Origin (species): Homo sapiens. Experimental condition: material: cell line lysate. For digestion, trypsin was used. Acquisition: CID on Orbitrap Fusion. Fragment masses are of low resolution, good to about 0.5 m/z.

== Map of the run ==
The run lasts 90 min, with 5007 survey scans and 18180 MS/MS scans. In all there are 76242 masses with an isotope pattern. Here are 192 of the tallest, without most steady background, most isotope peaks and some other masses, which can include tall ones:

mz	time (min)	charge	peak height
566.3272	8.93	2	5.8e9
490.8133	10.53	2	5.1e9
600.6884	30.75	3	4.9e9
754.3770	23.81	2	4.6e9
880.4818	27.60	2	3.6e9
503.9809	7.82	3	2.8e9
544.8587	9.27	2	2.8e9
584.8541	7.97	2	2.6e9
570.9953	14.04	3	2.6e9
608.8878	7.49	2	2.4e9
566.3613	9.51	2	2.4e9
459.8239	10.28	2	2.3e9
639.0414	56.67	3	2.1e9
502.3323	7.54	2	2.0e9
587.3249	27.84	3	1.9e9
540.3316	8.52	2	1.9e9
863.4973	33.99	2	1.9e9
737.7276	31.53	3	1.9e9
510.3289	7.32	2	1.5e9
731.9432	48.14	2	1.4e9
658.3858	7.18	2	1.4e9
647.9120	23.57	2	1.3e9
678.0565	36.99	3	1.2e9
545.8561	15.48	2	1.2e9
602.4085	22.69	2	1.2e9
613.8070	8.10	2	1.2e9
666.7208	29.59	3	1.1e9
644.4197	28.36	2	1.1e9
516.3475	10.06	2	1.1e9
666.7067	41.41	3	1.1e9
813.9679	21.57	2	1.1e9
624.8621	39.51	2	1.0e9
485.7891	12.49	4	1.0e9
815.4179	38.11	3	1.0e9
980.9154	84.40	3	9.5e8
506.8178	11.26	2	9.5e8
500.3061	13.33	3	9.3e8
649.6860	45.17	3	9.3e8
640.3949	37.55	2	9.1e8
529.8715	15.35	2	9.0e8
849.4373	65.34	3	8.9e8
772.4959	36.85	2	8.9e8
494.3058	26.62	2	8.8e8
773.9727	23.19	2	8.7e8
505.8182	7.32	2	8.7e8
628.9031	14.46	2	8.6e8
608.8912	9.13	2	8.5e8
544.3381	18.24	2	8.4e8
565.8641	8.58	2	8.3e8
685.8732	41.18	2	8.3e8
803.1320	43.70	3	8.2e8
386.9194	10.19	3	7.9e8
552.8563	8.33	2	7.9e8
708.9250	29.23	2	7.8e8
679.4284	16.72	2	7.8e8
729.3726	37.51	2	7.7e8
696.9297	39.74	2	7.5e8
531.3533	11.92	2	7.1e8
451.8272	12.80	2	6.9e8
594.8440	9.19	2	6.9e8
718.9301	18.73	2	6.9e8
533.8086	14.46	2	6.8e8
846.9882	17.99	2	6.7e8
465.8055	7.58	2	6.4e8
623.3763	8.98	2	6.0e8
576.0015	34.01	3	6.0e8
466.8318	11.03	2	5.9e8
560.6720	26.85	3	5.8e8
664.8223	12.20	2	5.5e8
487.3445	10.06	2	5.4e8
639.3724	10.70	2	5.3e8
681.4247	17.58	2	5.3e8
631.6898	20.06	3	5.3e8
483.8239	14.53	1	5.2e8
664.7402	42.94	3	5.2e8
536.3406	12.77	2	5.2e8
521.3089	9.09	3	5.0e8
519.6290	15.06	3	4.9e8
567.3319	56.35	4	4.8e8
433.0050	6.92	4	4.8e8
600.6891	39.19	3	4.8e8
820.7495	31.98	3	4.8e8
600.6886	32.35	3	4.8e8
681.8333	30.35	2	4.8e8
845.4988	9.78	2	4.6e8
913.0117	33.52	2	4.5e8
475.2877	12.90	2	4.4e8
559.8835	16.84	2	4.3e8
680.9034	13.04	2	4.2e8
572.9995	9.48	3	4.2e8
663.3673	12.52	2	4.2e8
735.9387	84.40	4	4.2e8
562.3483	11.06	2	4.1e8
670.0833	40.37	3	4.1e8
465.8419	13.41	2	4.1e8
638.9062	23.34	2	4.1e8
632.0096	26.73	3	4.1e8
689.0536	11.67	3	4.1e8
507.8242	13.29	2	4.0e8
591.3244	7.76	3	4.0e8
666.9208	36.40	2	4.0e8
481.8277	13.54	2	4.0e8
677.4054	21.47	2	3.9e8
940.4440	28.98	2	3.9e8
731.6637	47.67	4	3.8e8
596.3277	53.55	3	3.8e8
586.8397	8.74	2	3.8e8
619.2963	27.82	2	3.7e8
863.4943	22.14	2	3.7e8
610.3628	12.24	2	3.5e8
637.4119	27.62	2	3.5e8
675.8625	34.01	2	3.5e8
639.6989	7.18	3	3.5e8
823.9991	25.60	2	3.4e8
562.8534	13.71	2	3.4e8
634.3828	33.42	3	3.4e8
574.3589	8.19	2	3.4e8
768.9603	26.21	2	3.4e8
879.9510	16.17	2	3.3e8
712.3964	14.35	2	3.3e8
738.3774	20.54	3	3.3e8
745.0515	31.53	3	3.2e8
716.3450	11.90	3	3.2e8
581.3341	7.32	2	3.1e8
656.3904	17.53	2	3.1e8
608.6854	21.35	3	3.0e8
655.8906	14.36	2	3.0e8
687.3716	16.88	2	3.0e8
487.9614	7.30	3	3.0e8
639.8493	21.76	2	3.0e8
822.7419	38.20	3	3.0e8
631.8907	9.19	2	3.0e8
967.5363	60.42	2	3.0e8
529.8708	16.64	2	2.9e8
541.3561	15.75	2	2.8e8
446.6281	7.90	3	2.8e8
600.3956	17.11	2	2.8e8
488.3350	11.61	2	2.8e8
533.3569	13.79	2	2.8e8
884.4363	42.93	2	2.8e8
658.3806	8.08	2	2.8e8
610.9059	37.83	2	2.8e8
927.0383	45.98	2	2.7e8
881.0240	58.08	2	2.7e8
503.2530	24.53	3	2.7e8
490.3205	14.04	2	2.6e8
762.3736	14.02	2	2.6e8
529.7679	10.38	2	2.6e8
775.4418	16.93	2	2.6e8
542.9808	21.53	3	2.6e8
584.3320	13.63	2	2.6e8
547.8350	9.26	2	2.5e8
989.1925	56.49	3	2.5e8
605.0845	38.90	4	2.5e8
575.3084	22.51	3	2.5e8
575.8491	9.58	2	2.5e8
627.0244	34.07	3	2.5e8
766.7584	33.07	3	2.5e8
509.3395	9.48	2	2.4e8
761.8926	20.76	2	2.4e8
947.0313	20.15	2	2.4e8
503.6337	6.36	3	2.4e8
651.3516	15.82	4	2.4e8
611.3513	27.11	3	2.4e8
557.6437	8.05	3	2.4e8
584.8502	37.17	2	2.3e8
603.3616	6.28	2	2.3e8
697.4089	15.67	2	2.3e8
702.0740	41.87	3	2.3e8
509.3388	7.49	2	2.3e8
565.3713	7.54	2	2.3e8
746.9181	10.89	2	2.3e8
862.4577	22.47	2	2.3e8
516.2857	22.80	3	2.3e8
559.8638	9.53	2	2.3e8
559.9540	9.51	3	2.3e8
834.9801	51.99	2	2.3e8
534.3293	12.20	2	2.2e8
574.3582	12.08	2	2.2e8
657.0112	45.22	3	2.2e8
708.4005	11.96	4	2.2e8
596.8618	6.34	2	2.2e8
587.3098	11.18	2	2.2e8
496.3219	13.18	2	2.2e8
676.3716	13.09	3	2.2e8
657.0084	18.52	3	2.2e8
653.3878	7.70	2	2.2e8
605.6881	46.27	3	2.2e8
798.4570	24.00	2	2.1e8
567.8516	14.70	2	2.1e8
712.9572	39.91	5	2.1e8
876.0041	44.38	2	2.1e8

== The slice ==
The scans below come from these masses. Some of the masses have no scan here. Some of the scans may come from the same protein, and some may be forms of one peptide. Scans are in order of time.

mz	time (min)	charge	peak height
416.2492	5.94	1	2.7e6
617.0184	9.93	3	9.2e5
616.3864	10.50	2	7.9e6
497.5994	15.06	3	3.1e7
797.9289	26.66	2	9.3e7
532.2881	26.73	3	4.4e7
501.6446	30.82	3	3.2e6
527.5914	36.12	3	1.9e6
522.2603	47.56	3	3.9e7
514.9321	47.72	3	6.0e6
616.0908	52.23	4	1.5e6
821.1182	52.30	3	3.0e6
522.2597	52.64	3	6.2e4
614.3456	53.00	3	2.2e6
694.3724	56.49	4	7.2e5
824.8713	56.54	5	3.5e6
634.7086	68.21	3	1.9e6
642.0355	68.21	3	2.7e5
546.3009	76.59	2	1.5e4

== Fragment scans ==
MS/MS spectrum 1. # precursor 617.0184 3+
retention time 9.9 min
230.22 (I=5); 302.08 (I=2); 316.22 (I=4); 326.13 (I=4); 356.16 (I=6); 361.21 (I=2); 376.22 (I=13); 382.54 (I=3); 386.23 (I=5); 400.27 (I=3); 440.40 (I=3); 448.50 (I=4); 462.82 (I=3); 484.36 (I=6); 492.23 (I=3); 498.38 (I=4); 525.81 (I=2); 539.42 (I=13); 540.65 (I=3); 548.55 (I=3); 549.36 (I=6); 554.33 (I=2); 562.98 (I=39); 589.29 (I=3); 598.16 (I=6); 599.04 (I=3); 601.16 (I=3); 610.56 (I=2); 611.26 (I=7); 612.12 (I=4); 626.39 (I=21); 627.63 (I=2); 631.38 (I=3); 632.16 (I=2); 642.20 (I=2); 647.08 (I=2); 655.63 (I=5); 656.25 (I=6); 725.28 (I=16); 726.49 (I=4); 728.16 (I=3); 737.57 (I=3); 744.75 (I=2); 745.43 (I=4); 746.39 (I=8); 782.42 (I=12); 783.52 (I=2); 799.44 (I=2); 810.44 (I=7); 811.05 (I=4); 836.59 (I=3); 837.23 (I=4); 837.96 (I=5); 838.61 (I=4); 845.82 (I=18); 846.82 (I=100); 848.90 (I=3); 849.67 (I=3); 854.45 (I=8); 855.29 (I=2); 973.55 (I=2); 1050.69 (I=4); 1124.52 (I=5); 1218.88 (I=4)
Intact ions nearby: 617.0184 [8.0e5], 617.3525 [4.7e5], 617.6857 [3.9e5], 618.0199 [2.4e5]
Matched peaks: b1 (361.21); y1 (376.22); b7^2 (498.38); y7^2 (525.81); y2 (539.42); b8^2 (562.98); y3 (626.39); b3 (631.38); y4 (725.28); b11^2 (737.57); b5-NH3 (782.42); b5-NH3+i (783.52); b5 (799.44); y5 (854.45); y5+i (855.29); y7 (1050.69); b8 (1124.52)
Candidate sequences: {"[+229.1629]-MNRPAPVEVSYK[+229.1629]": "99%"}

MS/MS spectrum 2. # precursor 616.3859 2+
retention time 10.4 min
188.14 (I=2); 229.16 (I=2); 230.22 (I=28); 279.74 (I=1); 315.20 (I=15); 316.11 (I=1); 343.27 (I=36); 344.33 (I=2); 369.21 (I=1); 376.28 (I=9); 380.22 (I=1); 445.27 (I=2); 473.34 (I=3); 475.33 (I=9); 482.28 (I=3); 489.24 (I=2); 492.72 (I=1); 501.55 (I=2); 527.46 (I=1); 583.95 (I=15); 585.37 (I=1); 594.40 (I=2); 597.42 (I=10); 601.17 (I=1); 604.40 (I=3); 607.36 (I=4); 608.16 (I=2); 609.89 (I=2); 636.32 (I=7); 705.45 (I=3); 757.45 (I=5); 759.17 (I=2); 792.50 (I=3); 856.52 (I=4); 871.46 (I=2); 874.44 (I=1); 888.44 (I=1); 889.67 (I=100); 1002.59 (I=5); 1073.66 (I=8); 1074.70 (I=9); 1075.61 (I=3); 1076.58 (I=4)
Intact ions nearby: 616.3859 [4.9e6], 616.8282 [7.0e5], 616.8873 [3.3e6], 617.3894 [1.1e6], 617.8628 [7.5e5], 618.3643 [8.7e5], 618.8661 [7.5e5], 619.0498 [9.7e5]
Matched peaks: a1 (315.20); b1 (343.27); y1 (376.28); y6^2 (445.27); y2 (475.33); y3 (604.40); precursor-H2O^2 (607.36); y4 (705.45); b5 (757.45); y5 (792.50); b6 (856.52); y6-H2O (871.46); y6 (889.67)
Candidate sequences: {"[+229.1629]-LPSTEVK[+229.1629]": "80%", "[+229.1629]-IPSTEVK[+229.1629]": "15%"}
I/L variants: identical fragment masses.

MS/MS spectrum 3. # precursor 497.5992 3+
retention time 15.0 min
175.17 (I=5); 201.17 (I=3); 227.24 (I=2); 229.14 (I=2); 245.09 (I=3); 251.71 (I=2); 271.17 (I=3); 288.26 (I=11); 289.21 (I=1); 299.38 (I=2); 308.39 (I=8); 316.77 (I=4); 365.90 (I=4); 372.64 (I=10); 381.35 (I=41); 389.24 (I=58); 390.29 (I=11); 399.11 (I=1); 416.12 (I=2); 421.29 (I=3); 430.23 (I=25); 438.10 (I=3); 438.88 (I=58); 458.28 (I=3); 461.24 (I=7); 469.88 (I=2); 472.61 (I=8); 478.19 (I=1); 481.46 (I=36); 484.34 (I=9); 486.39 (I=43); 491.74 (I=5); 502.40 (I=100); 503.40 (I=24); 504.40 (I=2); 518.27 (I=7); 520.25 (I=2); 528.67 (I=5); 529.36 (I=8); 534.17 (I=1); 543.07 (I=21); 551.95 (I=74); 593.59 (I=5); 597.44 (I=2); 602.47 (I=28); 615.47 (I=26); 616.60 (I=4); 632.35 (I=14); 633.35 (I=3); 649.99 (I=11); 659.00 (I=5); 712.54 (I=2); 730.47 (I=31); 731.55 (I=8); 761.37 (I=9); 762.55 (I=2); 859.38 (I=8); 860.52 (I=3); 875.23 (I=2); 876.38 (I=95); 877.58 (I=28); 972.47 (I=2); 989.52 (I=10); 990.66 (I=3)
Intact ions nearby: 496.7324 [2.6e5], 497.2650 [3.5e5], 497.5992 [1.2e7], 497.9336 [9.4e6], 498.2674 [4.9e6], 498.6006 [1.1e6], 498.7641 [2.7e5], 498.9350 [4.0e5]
Matched peaks: y1 (175.17); y4^2 (251.71); y2-NH3 (271.17); y2 (288.26); y5-H2O^2 (299.38); y5^2 (308.39); y6^2 (365.90); b5^2 (381.35); y3 (389.24); y7-H2O^2 (421.29); b6^2 (438.88); b2 (461.24); y4-H2O (484.34); b7-H2O^2 (486.39); y4 (502.40); y4+i (503.40); b3 (518.27); b8-H2O^2 or y10-NH3^2 (543.07); b8^2 (551.95); b9^2 (602.47); y5 (615.47); y5+i (616.60); b4 (632.35); b4+i (633.35); b10-H2O^2 (649.99); b10^2 (659.00); y6 (730.47); y6+i (731.55); b5 (761.37); b5+i (762.55); b6-NH3 or y7 (859.38); b6 (876.38); b7 (989.52); b7+i (990.66)
Candidate sequences: {"[+229.1629]-C[+57.0215]AGNEDIITLR": "99%"}

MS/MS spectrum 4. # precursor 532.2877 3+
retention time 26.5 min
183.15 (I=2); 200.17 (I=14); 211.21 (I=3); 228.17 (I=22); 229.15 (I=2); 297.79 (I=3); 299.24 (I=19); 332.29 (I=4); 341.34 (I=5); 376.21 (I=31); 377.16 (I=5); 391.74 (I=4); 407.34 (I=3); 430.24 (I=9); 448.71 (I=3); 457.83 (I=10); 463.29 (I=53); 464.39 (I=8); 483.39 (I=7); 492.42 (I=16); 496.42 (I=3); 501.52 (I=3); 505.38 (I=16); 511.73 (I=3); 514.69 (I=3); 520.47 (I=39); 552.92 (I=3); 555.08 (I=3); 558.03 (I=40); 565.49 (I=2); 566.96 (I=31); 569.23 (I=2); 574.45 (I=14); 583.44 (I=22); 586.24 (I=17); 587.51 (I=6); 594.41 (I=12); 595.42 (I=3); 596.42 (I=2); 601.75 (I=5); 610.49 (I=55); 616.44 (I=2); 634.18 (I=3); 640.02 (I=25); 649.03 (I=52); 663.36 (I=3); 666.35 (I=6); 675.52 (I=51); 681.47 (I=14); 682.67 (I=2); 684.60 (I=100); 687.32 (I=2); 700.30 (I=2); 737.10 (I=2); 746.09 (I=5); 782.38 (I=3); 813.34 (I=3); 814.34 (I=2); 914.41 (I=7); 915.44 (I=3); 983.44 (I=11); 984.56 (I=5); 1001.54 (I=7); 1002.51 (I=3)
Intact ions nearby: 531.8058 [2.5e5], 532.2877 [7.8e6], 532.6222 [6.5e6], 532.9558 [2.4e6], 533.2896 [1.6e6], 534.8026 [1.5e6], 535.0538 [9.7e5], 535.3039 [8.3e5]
Matched peaks: a2 (200.17); b2-NH3 (211.21); b2 (228.17); y3^2 (297.79); b3 (299.24); y1 (376.21); y1+i (377.16); y5^2 (391.74); b8^2 (407.34); b4 (430.24); b9^2 (457.83); y2 (463.29); y2+i (464.39); b10-H2O^2 (492.42); y7^2 (505.38); y8^2 (555.08); b11-H2O^2 (558.03); b11^2 (566.96); y9-H2O^2 (574.45); y9^2 (583.44); b6 (586.24); y3 (594.41); y3+i (595.42); b12^2 (610.49); y10-H2O^2 (640.02); y10^2 (649.03); y4-H2O (663.36); y11-H2O^2 (675.52); y4 (681.47); y4+i (682.67); y11^2 (684.60); b7 (700.30); y5 (782.38); b9 (914.41); b9+i (915.44); b10-H2O (983.44); b10 (1001.54); b10+i (1002.51)
Candidate sequences: {"NLAMGVNLTSMSK[+229.1629]": "99%"}

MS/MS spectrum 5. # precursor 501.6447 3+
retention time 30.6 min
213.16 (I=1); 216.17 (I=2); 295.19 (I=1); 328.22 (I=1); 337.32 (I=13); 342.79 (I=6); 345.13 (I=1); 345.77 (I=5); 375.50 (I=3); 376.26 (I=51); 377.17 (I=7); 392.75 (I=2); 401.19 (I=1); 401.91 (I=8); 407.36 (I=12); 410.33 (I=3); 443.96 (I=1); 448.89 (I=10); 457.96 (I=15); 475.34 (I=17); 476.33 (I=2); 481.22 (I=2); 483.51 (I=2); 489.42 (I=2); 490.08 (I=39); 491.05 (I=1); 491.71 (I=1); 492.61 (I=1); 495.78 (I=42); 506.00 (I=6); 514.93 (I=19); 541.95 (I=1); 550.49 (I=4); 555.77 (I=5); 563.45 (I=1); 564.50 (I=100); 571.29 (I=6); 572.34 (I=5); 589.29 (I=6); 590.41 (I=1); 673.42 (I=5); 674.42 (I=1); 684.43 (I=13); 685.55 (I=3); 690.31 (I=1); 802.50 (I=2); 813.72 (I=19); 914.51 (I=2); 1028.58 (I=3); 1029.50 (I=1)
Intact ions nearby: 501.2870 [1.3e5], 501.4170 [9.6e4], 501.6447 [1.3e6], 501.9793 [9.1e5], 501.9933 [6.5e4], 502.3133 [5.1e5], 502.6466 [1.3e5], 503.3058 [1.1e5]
Matched peaks: b4^2 (342.79); y4^2 (345.77); y1 (376.26); y1+i (377.17); b5^2 (407.36); y5^2 (410.33); b6-H2O^2 (448.89); b6^2 or y6-H2O^2 (457.96); y2 (475.34); y2+i (476.33); precursor-H2O^3 (495.78); b7-H2O^2 (506.00); b7^2 (514.93); b8^2 (564.50); y3 (589.29); y3+i (590.41); y4-NH3 (673.42); y4-NH3+i (674.42); b4 (684.43); b4+i (685.55); b5 (813.72); b6 (914.51); b7 (1028.58); b7+i (1029.50)
Candidate sequences: {"[+229.1629]-LDIIETNVK[+229.1629]": "99%"}

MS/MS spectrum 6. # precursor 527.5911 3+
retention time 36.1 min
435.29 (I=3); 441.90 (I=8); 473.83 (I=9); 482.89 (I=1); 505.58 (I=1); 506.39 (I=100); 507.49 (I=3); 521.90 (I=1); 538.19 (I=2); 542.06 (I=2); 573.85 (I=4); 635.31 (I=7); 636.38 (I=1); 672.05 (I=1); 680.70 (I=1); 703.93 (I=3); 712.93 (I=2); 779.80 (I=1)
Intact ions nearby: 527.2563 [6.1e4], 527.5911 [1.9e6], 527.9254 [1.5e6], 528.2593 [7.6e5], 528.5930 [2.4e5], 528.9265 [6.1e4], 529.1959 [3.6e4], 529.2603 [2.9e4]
Matched peaks: y3 (435.29); y7^2 (473.83); b2 (506.39); b2+i (507.49); b7^2 (573.85); b3 (635.31); b3+i (636.38); b9^2 (703.93)
Candidate sequences: {"[+229.1629]-FEELNM[+15.9949]DLFR plus a sodium ion in place of a proton (+21.982 Da), site not determined": "35%"}

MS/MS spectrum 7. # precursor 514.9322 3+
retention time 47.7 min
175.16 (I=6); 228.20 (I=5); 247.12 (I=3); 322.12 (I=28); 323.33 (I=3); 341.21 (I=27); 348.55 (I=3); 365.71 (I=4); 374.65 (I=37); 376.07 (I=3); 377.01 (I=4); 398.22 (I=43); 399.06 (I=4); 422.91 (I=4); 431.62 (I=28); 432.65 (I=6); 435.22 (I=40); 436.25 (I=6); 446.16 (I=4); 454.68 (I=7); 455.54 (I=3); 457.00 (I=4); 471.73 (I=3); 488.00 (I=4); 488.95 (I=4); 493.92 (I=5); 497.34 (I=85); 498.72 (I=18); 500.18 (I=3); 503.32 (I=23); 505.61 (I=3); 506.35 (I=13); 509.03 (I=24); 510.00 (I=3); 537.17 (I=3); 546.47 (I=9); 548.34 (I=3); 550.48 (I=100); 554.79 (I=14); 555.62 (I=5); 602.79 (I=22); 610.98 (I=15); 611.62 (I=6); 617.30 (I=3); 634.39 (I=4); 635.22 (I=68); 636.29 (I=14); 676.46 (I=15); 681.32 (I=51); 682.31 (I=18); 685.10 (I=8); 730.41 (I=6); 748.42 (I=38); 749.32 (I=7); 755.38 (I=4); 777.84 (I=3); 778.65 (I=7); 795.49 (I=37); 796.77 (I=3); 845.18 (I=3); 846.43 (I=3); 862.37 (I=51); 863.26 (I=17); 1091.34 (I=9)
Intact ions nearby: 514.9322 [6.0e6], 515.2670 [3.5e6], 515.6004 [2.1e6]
Matched peaks: y1 (175.16); y2 (322.12); y5^2 (341.21); b4^2 (374.65); y6^2 (398.22); b5^2 (431.62); y3 (435.22); y3+i (436.25); y7^2 (454.68); b6^2 (497.34); b2 (506.35); precursor-H2O^3 (509.03); y4 (550.48); b7^2 (554.79); b8-H2O^2 or b8-NH3^2 (602.79); b3-H2O (617.30); b3 (635.22); b3+i (636.29); y5 (681.32); y5+i (682.31); b4-H2O (730.41); b4 (748.42); b4+i (749.32); y6 (795.49); b5 (862.37); b5+i (863.26)
Candidate sequences: {"[+229.1629]-FEELNMDLFR": "99%"}

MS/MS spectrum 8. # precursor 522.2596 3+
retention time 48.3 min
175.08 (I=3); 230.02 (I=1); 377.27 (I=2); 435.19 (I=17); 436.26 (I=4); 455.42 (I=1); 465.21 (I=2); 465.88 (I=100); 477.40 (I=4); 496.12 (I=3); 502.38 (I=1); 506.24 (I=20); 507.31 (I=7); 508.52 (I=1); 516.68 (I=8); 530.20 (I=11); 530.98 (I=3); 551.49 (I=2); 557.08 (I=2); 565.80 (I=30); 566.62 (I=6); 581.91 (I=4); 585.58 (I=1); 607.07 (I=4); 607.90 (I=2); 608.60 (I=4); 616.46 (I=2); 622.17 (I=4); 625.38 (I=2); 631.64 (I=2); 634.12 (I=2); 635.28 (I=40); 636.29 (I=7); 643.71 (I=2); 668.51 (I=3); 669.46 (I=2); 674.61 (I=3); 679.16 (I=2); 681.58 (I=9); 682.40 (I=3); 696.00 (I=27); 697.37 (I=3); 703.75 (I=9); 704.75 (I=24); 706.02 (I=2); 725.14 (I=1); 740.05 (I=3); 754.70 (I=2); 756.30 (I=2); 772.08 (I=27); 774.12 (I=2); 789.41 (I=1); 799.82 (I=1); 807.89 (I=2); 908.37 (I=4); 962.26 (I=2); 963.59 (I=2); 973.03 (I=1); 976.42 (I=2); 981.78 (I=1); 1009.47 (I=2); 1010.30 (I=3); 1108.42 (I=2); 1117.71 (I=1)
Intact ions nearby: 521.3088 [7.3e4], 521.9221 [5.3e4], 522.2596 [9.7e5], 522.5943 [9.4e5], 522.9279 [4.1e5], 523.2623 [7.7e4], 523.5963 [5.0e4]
Against scan 7, the neutral mass is about 21.98 Da heavier. Recurring here: that scan's b2, b3, y1 and y3. Shifted by that mass, divided by the ion's charge: that scan's b7^2 to 565.80, y7^2 to 465.88.
Matched peaks: y1 (175.08); b1 (377.27); y3 (435.19); y3+i (436.26); y7^2 (465.88); b2 (506.24); b2+i (507.31); y8^2 (530.20); b7^2 (565.80); b8^2 (622.17); b3 (635.28); b3+i (636.29); b9^2 (696.00); b6-NH3 (976.42)
Candidate sequences: {"[+229.1629]-FEELNMDLFR plus a sodium ion in place of a proton (+21.982 Da), site not determined": "90%"}

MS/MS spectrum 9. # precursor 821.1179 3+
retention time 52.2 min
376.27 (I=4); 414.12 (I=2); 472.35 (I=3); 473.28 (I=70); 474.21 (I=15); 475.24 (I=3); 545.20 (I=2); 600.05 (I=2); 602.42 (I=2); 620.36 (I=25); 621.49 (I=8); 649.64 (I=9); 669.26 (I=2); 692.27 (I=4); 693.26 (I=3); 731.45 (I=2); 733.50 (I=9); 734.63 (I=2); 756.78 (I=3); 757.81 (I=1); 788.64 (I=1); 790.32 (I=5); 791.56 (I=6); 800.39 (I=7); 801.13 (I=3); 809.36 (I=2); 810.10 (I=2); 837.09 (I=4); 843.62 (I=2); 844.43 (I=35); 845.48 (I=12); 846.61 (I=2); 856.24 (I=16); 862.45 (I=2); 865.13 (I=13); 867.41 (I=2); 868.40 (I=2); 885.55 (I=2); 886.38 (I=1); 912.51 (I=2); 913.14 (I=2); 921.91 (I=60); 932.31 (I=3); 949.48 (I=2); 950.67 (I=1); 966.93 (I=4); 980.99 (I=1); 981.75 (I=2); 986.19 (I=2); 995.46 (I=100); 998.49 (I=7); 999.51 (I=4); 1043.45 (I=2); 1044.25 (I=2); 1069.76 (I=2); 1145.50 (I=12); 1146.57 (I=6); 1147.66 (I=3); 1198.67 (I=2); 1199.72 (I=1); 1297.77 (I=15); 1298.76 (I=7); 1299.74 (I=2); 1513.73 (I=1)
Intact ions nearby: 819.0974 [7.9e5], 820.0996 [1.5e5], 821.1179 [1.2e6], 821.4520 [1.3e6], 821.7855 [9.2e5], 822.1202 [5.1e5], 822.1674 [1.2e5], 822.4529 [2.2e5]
Matched peaks: y1 (376.27); y2 (473.28); y2+i (474.21); b8^2 (600.05); y3 (620.36); y3+i (621.49); b9^2 (649.64); b4 (731.45); y4 (733.50); y4+i (734.63); b12-H2O^2 (791.56); y12^2 (809.36); b5 (844.43); y5 (862.45); b13^2 (865.13); b14^2 (921.91); y6 (949.48); y6+i (950.67); b15-H2O^2 (986.19); b15^2 (995.46); b9 (1297.77); b9+i (1298.76)
Candidate sequences: {"[+229.1629]-VC[+57.0215]LEIPQEVSQSELFPK[+229.1629]": "99%"}

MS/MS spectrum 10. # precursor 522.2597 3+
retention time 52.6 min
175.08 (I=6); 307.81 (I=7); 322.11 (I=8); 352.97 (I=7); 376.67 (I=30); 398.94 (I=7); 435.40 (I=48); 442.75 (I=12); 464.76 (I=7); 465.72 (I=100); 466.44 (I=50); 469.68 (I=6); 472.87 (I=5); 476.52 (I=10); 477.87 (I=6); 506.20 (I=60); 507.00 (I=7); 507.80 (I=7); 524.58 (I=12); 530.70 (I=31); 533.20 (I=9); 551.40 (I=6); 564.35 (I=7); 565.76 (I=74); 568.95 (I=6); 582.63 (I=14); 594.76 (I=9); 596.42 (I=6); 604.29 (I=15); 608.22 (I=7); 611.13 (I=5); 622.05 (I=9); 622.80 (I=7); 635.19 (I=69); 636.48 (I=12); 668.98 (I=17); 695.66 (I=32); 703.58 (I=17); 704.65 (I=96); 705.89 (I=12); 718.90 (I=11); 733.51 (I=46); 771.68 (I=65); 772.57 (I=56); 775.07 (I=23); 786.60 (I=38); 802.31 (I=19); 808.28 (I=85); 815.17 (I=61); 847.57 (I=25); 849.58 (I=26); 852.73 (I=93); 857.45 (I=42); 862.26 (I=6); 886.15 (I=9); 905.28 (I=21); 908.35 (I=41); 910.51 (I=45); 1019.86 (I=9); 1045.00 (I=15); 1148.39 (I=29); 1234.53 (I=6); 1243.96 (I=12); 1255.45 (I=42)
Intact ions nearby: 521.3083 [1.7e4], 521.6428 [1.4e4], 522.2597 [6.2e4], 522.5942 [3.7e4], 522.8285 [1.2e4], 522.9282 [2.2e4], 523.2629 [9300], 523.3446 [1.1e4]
The same precursor as scan 8, but 4 min later. Shared peaks include that scan's b2, b3, b7^2, b8^2, b9^2, y1, y3 and y7^2.
Matched peaks: y1 (175.08); y2 (322.11); y3 (435.40); y7^2 (465.72); b2 (506.20); y8^2 (530.70); b7^2 (565.76); y9^2 (594.76); b8^2 (622.05); b3 (635.19); b9^2 (695.66); b5 (862.26)
Candidate sequences: {"[+229.1629]-FEELNMDLFR + a sodium ion in place of a proton (+21.982 Da) (site open)": "90%"}

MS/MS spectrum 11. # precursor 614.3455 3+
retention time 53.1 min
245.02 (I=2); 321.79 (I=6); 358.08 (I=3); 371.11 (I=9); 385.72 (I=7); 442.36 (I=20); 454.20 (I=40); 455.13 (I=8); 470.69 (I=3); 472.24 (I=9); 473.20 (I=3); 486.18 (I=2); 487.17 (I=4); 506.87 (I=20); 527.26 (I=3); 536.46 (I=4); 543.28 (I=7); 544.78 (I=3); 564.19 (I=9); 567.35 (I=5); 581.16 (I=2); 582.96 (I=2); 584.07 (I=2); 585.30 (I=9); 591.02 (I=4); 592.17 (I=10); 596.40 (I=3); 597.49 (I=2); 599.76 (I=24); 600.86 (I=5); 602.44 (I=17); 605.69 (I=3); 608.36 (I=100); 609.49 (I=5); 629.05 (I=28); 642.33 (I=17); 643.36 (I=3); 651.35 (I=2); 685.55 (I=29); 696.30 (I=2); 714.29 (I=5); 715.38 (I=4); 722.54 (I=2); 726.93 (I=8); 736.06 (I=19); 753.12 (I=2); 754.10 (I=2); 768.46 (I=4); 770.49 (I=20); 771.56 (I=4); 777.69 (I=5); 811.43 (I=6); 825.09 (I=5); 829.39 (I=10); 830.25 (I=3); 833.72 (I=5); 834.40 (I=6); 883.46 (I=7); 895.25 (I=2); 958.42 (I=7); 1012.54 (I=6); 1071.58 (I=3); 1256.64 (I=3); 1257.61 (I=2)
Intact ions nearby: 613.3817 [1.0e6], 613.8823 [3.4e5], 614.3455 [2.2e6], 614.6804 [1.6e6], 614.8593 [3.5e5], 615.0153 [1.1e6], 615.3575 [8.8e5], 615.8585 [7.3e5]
Matched peaks: y3 (371.11); b6^2 (442.36); y4-H2O (454.20); y4-H2O+i (455.13); y4 (472.24); y4+i (473.20); b7^2 (506.87); y9^2 (536.46); b3 (543.28); b8^2 (564.19); y5-H2O (567.35); y5 (585.30); precursor-H2O^3 (608.36); b9^2 (629.05); b4 (642.33); b4+i (643.36); b10^2 (685.55); y6-H2O (696.30); y6 (714.29); b11^2 (736.06); b5 (770.49); b5+i (771.56); y7 (829.39); y7+i (830.25); b6 (883.46); y8 (958.42); b7 (1012.54); y9 (1071.58); b9 (1256.64); b9+i (1257.61)
Candidate sequences: {"[+229.1629]-AELVQLEDEITT[-18.0106]LR": "65%", "[+229.1629]-AELVQLEDEIT[-18.0106]TLR": "25%"}
The fragments leave the site open.

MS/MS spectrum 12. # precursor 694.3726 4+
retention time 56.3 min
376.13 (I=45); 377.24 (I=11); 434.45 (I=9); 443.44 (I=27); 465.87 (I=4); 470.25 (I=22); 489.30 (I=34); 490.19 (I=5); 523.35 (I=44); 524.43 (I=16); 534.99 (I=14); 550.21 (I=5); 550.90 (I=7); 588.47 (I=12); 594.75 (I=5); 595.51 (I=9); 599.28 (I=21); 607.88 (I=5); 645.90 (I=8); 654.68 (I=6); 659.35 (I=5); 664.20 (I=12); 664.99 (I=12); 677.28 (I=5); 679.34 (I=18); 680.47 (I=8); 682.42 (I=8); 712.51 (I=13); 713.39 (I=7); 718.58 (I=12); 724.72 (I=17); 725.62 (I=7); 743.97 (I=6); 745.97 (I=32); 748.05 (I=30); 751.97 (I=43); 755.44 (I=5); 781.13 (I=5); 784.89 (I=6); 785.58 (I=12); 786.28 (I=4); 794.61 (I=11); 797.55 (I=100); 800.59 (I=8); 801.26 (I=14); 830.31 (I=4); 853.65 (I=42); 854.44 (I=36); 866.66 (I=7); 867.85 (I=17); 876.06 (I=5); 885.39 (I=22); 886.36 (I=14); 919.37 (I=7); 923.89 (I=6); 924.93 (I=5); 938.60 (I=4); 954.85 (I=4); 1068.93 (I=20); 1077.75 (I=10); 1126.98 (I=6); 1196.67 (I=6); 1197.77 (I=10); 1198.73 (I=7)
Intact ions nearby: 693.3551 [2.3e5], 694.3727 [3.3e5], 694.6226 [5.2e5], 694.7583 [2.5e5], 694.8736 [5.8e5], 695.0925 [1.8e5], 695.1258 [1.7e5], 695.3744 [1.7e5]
Matched peaks: y1 (376.13); y1+i (377.24); y2 (523.35); y2+i (524.43); y8^2 (594.75); b11^2 (664.20); y4 (679.34); y4+i (680.47); y11^2 (724.72); y12^2 (781.13); b14-H2O^2 (784.89); b6 (830.31); y6 (938.60); b10-H2O (1196.67)
Candidate sequences: {"[+229.1629]-EDVGTVVGIDLGTTYSC[+57.0215]VGVFK[+229.1629]": "90%"}

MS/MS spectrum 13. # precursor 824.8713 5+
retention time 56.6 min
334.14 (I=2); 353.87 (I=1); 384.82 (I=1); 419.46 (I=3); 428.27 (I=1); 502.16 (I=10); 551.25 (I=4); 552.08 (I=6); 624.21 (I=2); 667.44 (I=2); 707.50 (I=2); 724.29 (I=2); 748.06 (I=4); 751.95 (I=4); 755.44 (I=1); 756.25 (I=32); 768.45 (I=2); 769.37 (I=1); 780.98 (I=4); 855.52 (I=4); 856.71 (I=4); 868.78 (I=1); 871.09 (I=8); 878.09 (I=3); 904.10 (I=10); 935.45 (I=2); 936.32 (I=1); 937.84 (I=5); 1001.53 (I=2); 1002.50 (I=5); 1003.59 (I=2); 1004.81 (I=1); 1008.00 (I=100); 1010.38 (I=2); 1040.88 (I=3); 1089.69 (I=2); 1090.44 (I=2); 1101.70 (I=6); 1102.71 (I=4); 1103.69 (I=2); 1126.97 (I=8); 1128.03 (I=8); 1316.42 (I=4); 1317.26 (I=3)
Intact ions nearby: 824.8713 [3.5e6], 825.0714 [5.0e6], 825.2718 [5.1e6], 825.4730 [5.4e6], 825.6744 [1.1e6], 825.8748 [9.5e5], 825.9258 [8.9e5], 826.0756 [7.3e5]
Matched peaks: b7^2 (502.16); b12^2 (756.25); b6 (855.52); b7 (1002.50); b7+i (1003.59); b8 (1101.70); b8+i (1102.71)
Candidate sequences: {"[+229.1629]-IPNTSLFVPLTVK[+229.1629]PQGPSADGDVGAELTRPLDK[+229.1629]": "60%"}

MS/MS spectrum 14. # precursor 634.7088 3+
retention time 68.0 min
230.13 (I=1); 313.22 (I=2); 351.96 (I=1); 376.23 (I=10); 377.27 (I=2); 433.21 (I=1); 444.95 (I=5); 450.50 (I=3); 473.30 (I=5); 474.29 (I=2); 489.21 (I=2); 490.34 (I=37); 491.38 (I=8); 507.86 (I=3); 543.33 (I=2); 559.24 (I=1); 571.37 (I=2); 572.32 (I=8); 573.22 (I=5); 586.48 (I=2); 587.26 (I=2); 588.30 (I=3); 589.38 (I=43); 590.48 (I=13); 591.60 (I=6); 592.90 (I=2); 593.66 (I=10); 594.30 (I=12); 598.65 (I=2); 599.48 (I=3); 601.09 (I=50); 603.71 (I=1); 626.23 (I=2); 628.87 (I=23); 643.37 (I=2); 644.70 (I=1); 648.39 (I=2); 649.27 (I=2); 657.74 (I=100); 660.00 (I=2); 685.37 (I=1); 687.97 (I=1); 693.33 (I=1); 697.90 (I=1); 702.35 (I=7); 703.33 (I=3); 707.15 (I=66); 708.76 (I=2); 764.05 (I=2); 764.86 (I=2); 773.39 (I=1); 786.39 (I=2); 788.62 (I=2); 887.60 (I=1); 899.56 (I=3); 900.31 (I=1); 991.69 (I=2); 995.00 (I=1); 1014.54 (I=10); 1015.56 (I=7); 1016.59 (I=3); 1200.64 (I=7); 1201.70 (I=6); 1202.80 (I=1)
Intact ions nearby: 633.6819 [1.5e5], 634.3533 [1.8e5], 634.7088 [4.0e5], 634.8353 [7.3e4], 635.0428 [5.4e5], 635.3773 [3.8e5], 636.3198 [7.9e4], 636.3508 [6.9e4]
Matched peaks: y1 (376.23); y1+i (377.27); y5^2 (444.95); b6^2 (450.50); y2-NH3 (473.30); y2-NH3+i (474.29); y2 (490.34); y2+i (491.38); b7^2 (507.86); b3 (543.33); y3-H2O (571.37); y3-NH3 (572.32); y3 (589.38); y3+i (590.48); b8^2 (601.09); precursor-H2O^3 (628.87); b9^2 (657.74); y4 (702.35); y4+i (703.33); b10^2 (707.15); b5 (786.39); b6 (899.56); b7 (1014.54); b7+i (1015.56); b8 (1200.64); b8+i (1201.70)
Candidate sequences: {"[+229.1629]-SILDQLDWIVNK[+229.1629]": "99%"}

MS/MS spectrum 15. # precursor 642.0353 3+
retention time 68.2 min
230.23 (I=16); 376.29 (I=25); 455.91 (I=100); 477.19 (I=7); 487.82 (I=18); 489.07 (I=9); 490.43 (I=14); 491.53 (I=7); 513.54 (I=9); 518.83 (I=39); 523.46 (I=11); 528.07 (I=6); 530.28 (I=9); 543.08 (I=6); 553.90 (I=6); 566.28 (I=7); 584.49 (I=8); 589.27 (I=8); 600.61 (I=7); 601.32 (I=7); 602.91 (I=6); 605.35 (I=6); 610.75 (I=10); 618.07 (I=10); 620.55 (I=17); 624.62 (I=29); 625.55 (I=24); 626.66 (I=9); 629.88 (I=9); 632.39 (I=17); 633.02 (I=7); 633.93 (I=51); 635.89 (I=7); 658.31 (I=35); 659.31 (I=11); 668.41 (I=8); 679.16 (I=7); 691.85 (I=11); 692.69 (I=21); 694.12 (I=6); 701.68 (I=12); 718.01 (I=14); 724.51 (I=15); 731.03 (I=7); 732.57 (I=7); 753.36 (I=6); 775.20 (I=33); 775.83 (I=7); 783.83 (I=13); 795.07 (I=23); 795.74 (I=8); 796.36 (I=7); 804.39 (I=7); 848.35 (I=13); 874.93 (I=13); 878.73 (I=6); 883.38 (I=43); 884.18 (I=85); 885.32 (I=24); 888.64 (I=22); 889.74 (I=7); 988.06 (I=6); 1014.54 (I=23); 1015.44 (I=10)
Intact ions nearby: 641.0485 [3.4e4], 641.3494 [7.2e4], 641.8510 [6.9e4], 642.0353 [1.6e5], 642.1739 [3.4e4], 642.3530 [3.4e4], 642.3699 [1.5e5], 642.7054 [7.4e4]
Matched peaks: none made
Candidate sequences: no peptide assigned

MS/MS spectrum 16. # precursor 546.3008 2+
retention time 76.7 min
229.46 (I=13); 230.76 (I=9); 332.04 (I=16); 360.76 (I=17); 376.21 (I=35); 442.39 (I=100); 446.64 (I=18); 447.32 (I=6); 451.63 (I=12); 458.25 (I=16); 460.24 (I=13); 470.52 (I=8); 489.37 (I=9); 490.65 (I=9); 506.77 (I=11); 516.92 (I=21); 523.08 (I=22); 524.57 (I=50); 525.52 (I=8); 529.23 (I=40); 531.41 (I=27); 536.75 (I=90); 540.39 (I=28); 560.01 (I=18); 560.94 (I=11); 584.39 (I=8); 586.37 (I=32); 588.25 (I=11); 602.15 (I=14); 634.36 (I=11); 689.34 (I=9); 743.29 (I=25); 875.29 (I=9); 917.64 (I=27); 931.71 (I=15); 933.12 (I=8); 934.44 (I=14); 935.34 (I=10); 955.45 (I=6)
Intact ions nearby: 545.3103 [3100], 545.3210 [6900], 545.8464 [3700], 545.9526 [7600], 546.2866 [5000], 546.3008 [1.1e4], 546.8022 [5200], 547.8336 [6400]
Matched peaks: none made
Candidate sequences: no reliable match

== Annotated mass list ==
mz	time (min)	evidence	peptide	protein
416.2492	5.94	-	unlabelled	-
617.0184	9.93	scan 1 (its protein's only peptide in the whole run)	[+229.1629]-MNRPAPVEVSYK[+229.1629]	PTP4A3 (rests on one peptide)
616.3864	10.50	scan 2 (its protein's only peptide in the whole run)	[+229.1629]-LPSTEVK[+229.1629] (I or L uncertain)	NFKB2 (or a close relative) (rests on one peptide)
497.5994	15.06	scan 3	[+229.1629]-C[+57.0215]AGNEDIITLR	PCNA
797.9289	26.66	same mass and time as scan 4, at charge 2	NLAMGVNLTSMSK[+229.1629]	PCNA
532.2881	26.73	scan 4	NLAMGVNLTSMSK[+229.1629]	PCNA
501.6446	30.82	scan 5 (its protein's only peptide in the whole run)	[+229.1629]-LDIIETNVK[+229.1629]	ELP1 (rests on one peptide)
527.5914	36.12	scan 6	[+229.1629]-FEELNM[+15.9949]DLFR + a sodium ion in place of a proton (+21.982 Da) (site open) (only a guess)	HSPA5, if the peptide is right
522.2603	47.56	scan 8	[+229.1629]-FEELNMDLFR, carrying a sodium ion in place of a proton (+21.982 Da) at an undetermined site	HSPA5
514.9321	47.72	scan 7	[+229.1629]-FEELNMDLFR	HSPA5
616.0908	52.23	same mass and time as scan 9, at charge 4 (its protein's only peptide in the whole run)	[+229.1629]-VC[+57.0215]LEIPQEVSQSELFPK[+229.1629]	KDM4A (rests on one peptide)
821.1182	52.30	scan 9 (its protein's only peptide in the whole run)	[+229.1629]-VC[+57.0215]LEIPQEVSQSELFPK[+229.1629]	KDM4A (rests on one peptide)
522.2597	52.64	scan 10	[+229.1629]-FEELNMDLFR plus a sodium ion in place of a proton (+21.982 Da), site not determined	HSPA5
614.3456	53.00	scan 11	[+229.1629]-AELVQLEDEITT[-18.0106]LR (site uncertain)	TPD52L1
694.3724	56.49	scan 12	[+229.1629]-EDVGTVVGIDLGTTYSC[+57.0215]VGVFK[+229.1629]	HSPA5
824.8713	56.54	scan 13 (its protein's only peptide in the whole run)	[+229.1629]-IPNTSLFVPLTVK[+229.1629]PQGPSADGDVGAELTRPLDK[+229.1629] (uncertain)	SUPV3L1, if the peptide is right (rests on one peptide)
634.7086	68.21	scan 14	[+229.1629]-SILDQLDWIVNK[+229.1629]	ORC2
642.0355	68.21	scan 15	unlabelled	-
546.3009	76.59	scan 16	unlabelled	-

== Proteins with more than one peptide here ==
- Scans 3 and 4: 2 peptides of Proliferating cell nuclear antigen (PCNA, P12004). These scans cover residues 65-77 and 81-91 of its 261 residues.
- Scans 7, 8, 10 and 12: 2 peptides of Endoplasmic reticulum chaperone BiP (HSPA5, P11021). These scans cover residues 25-46 and 327-336 of its 654 residues. Scan 6 may belong here too.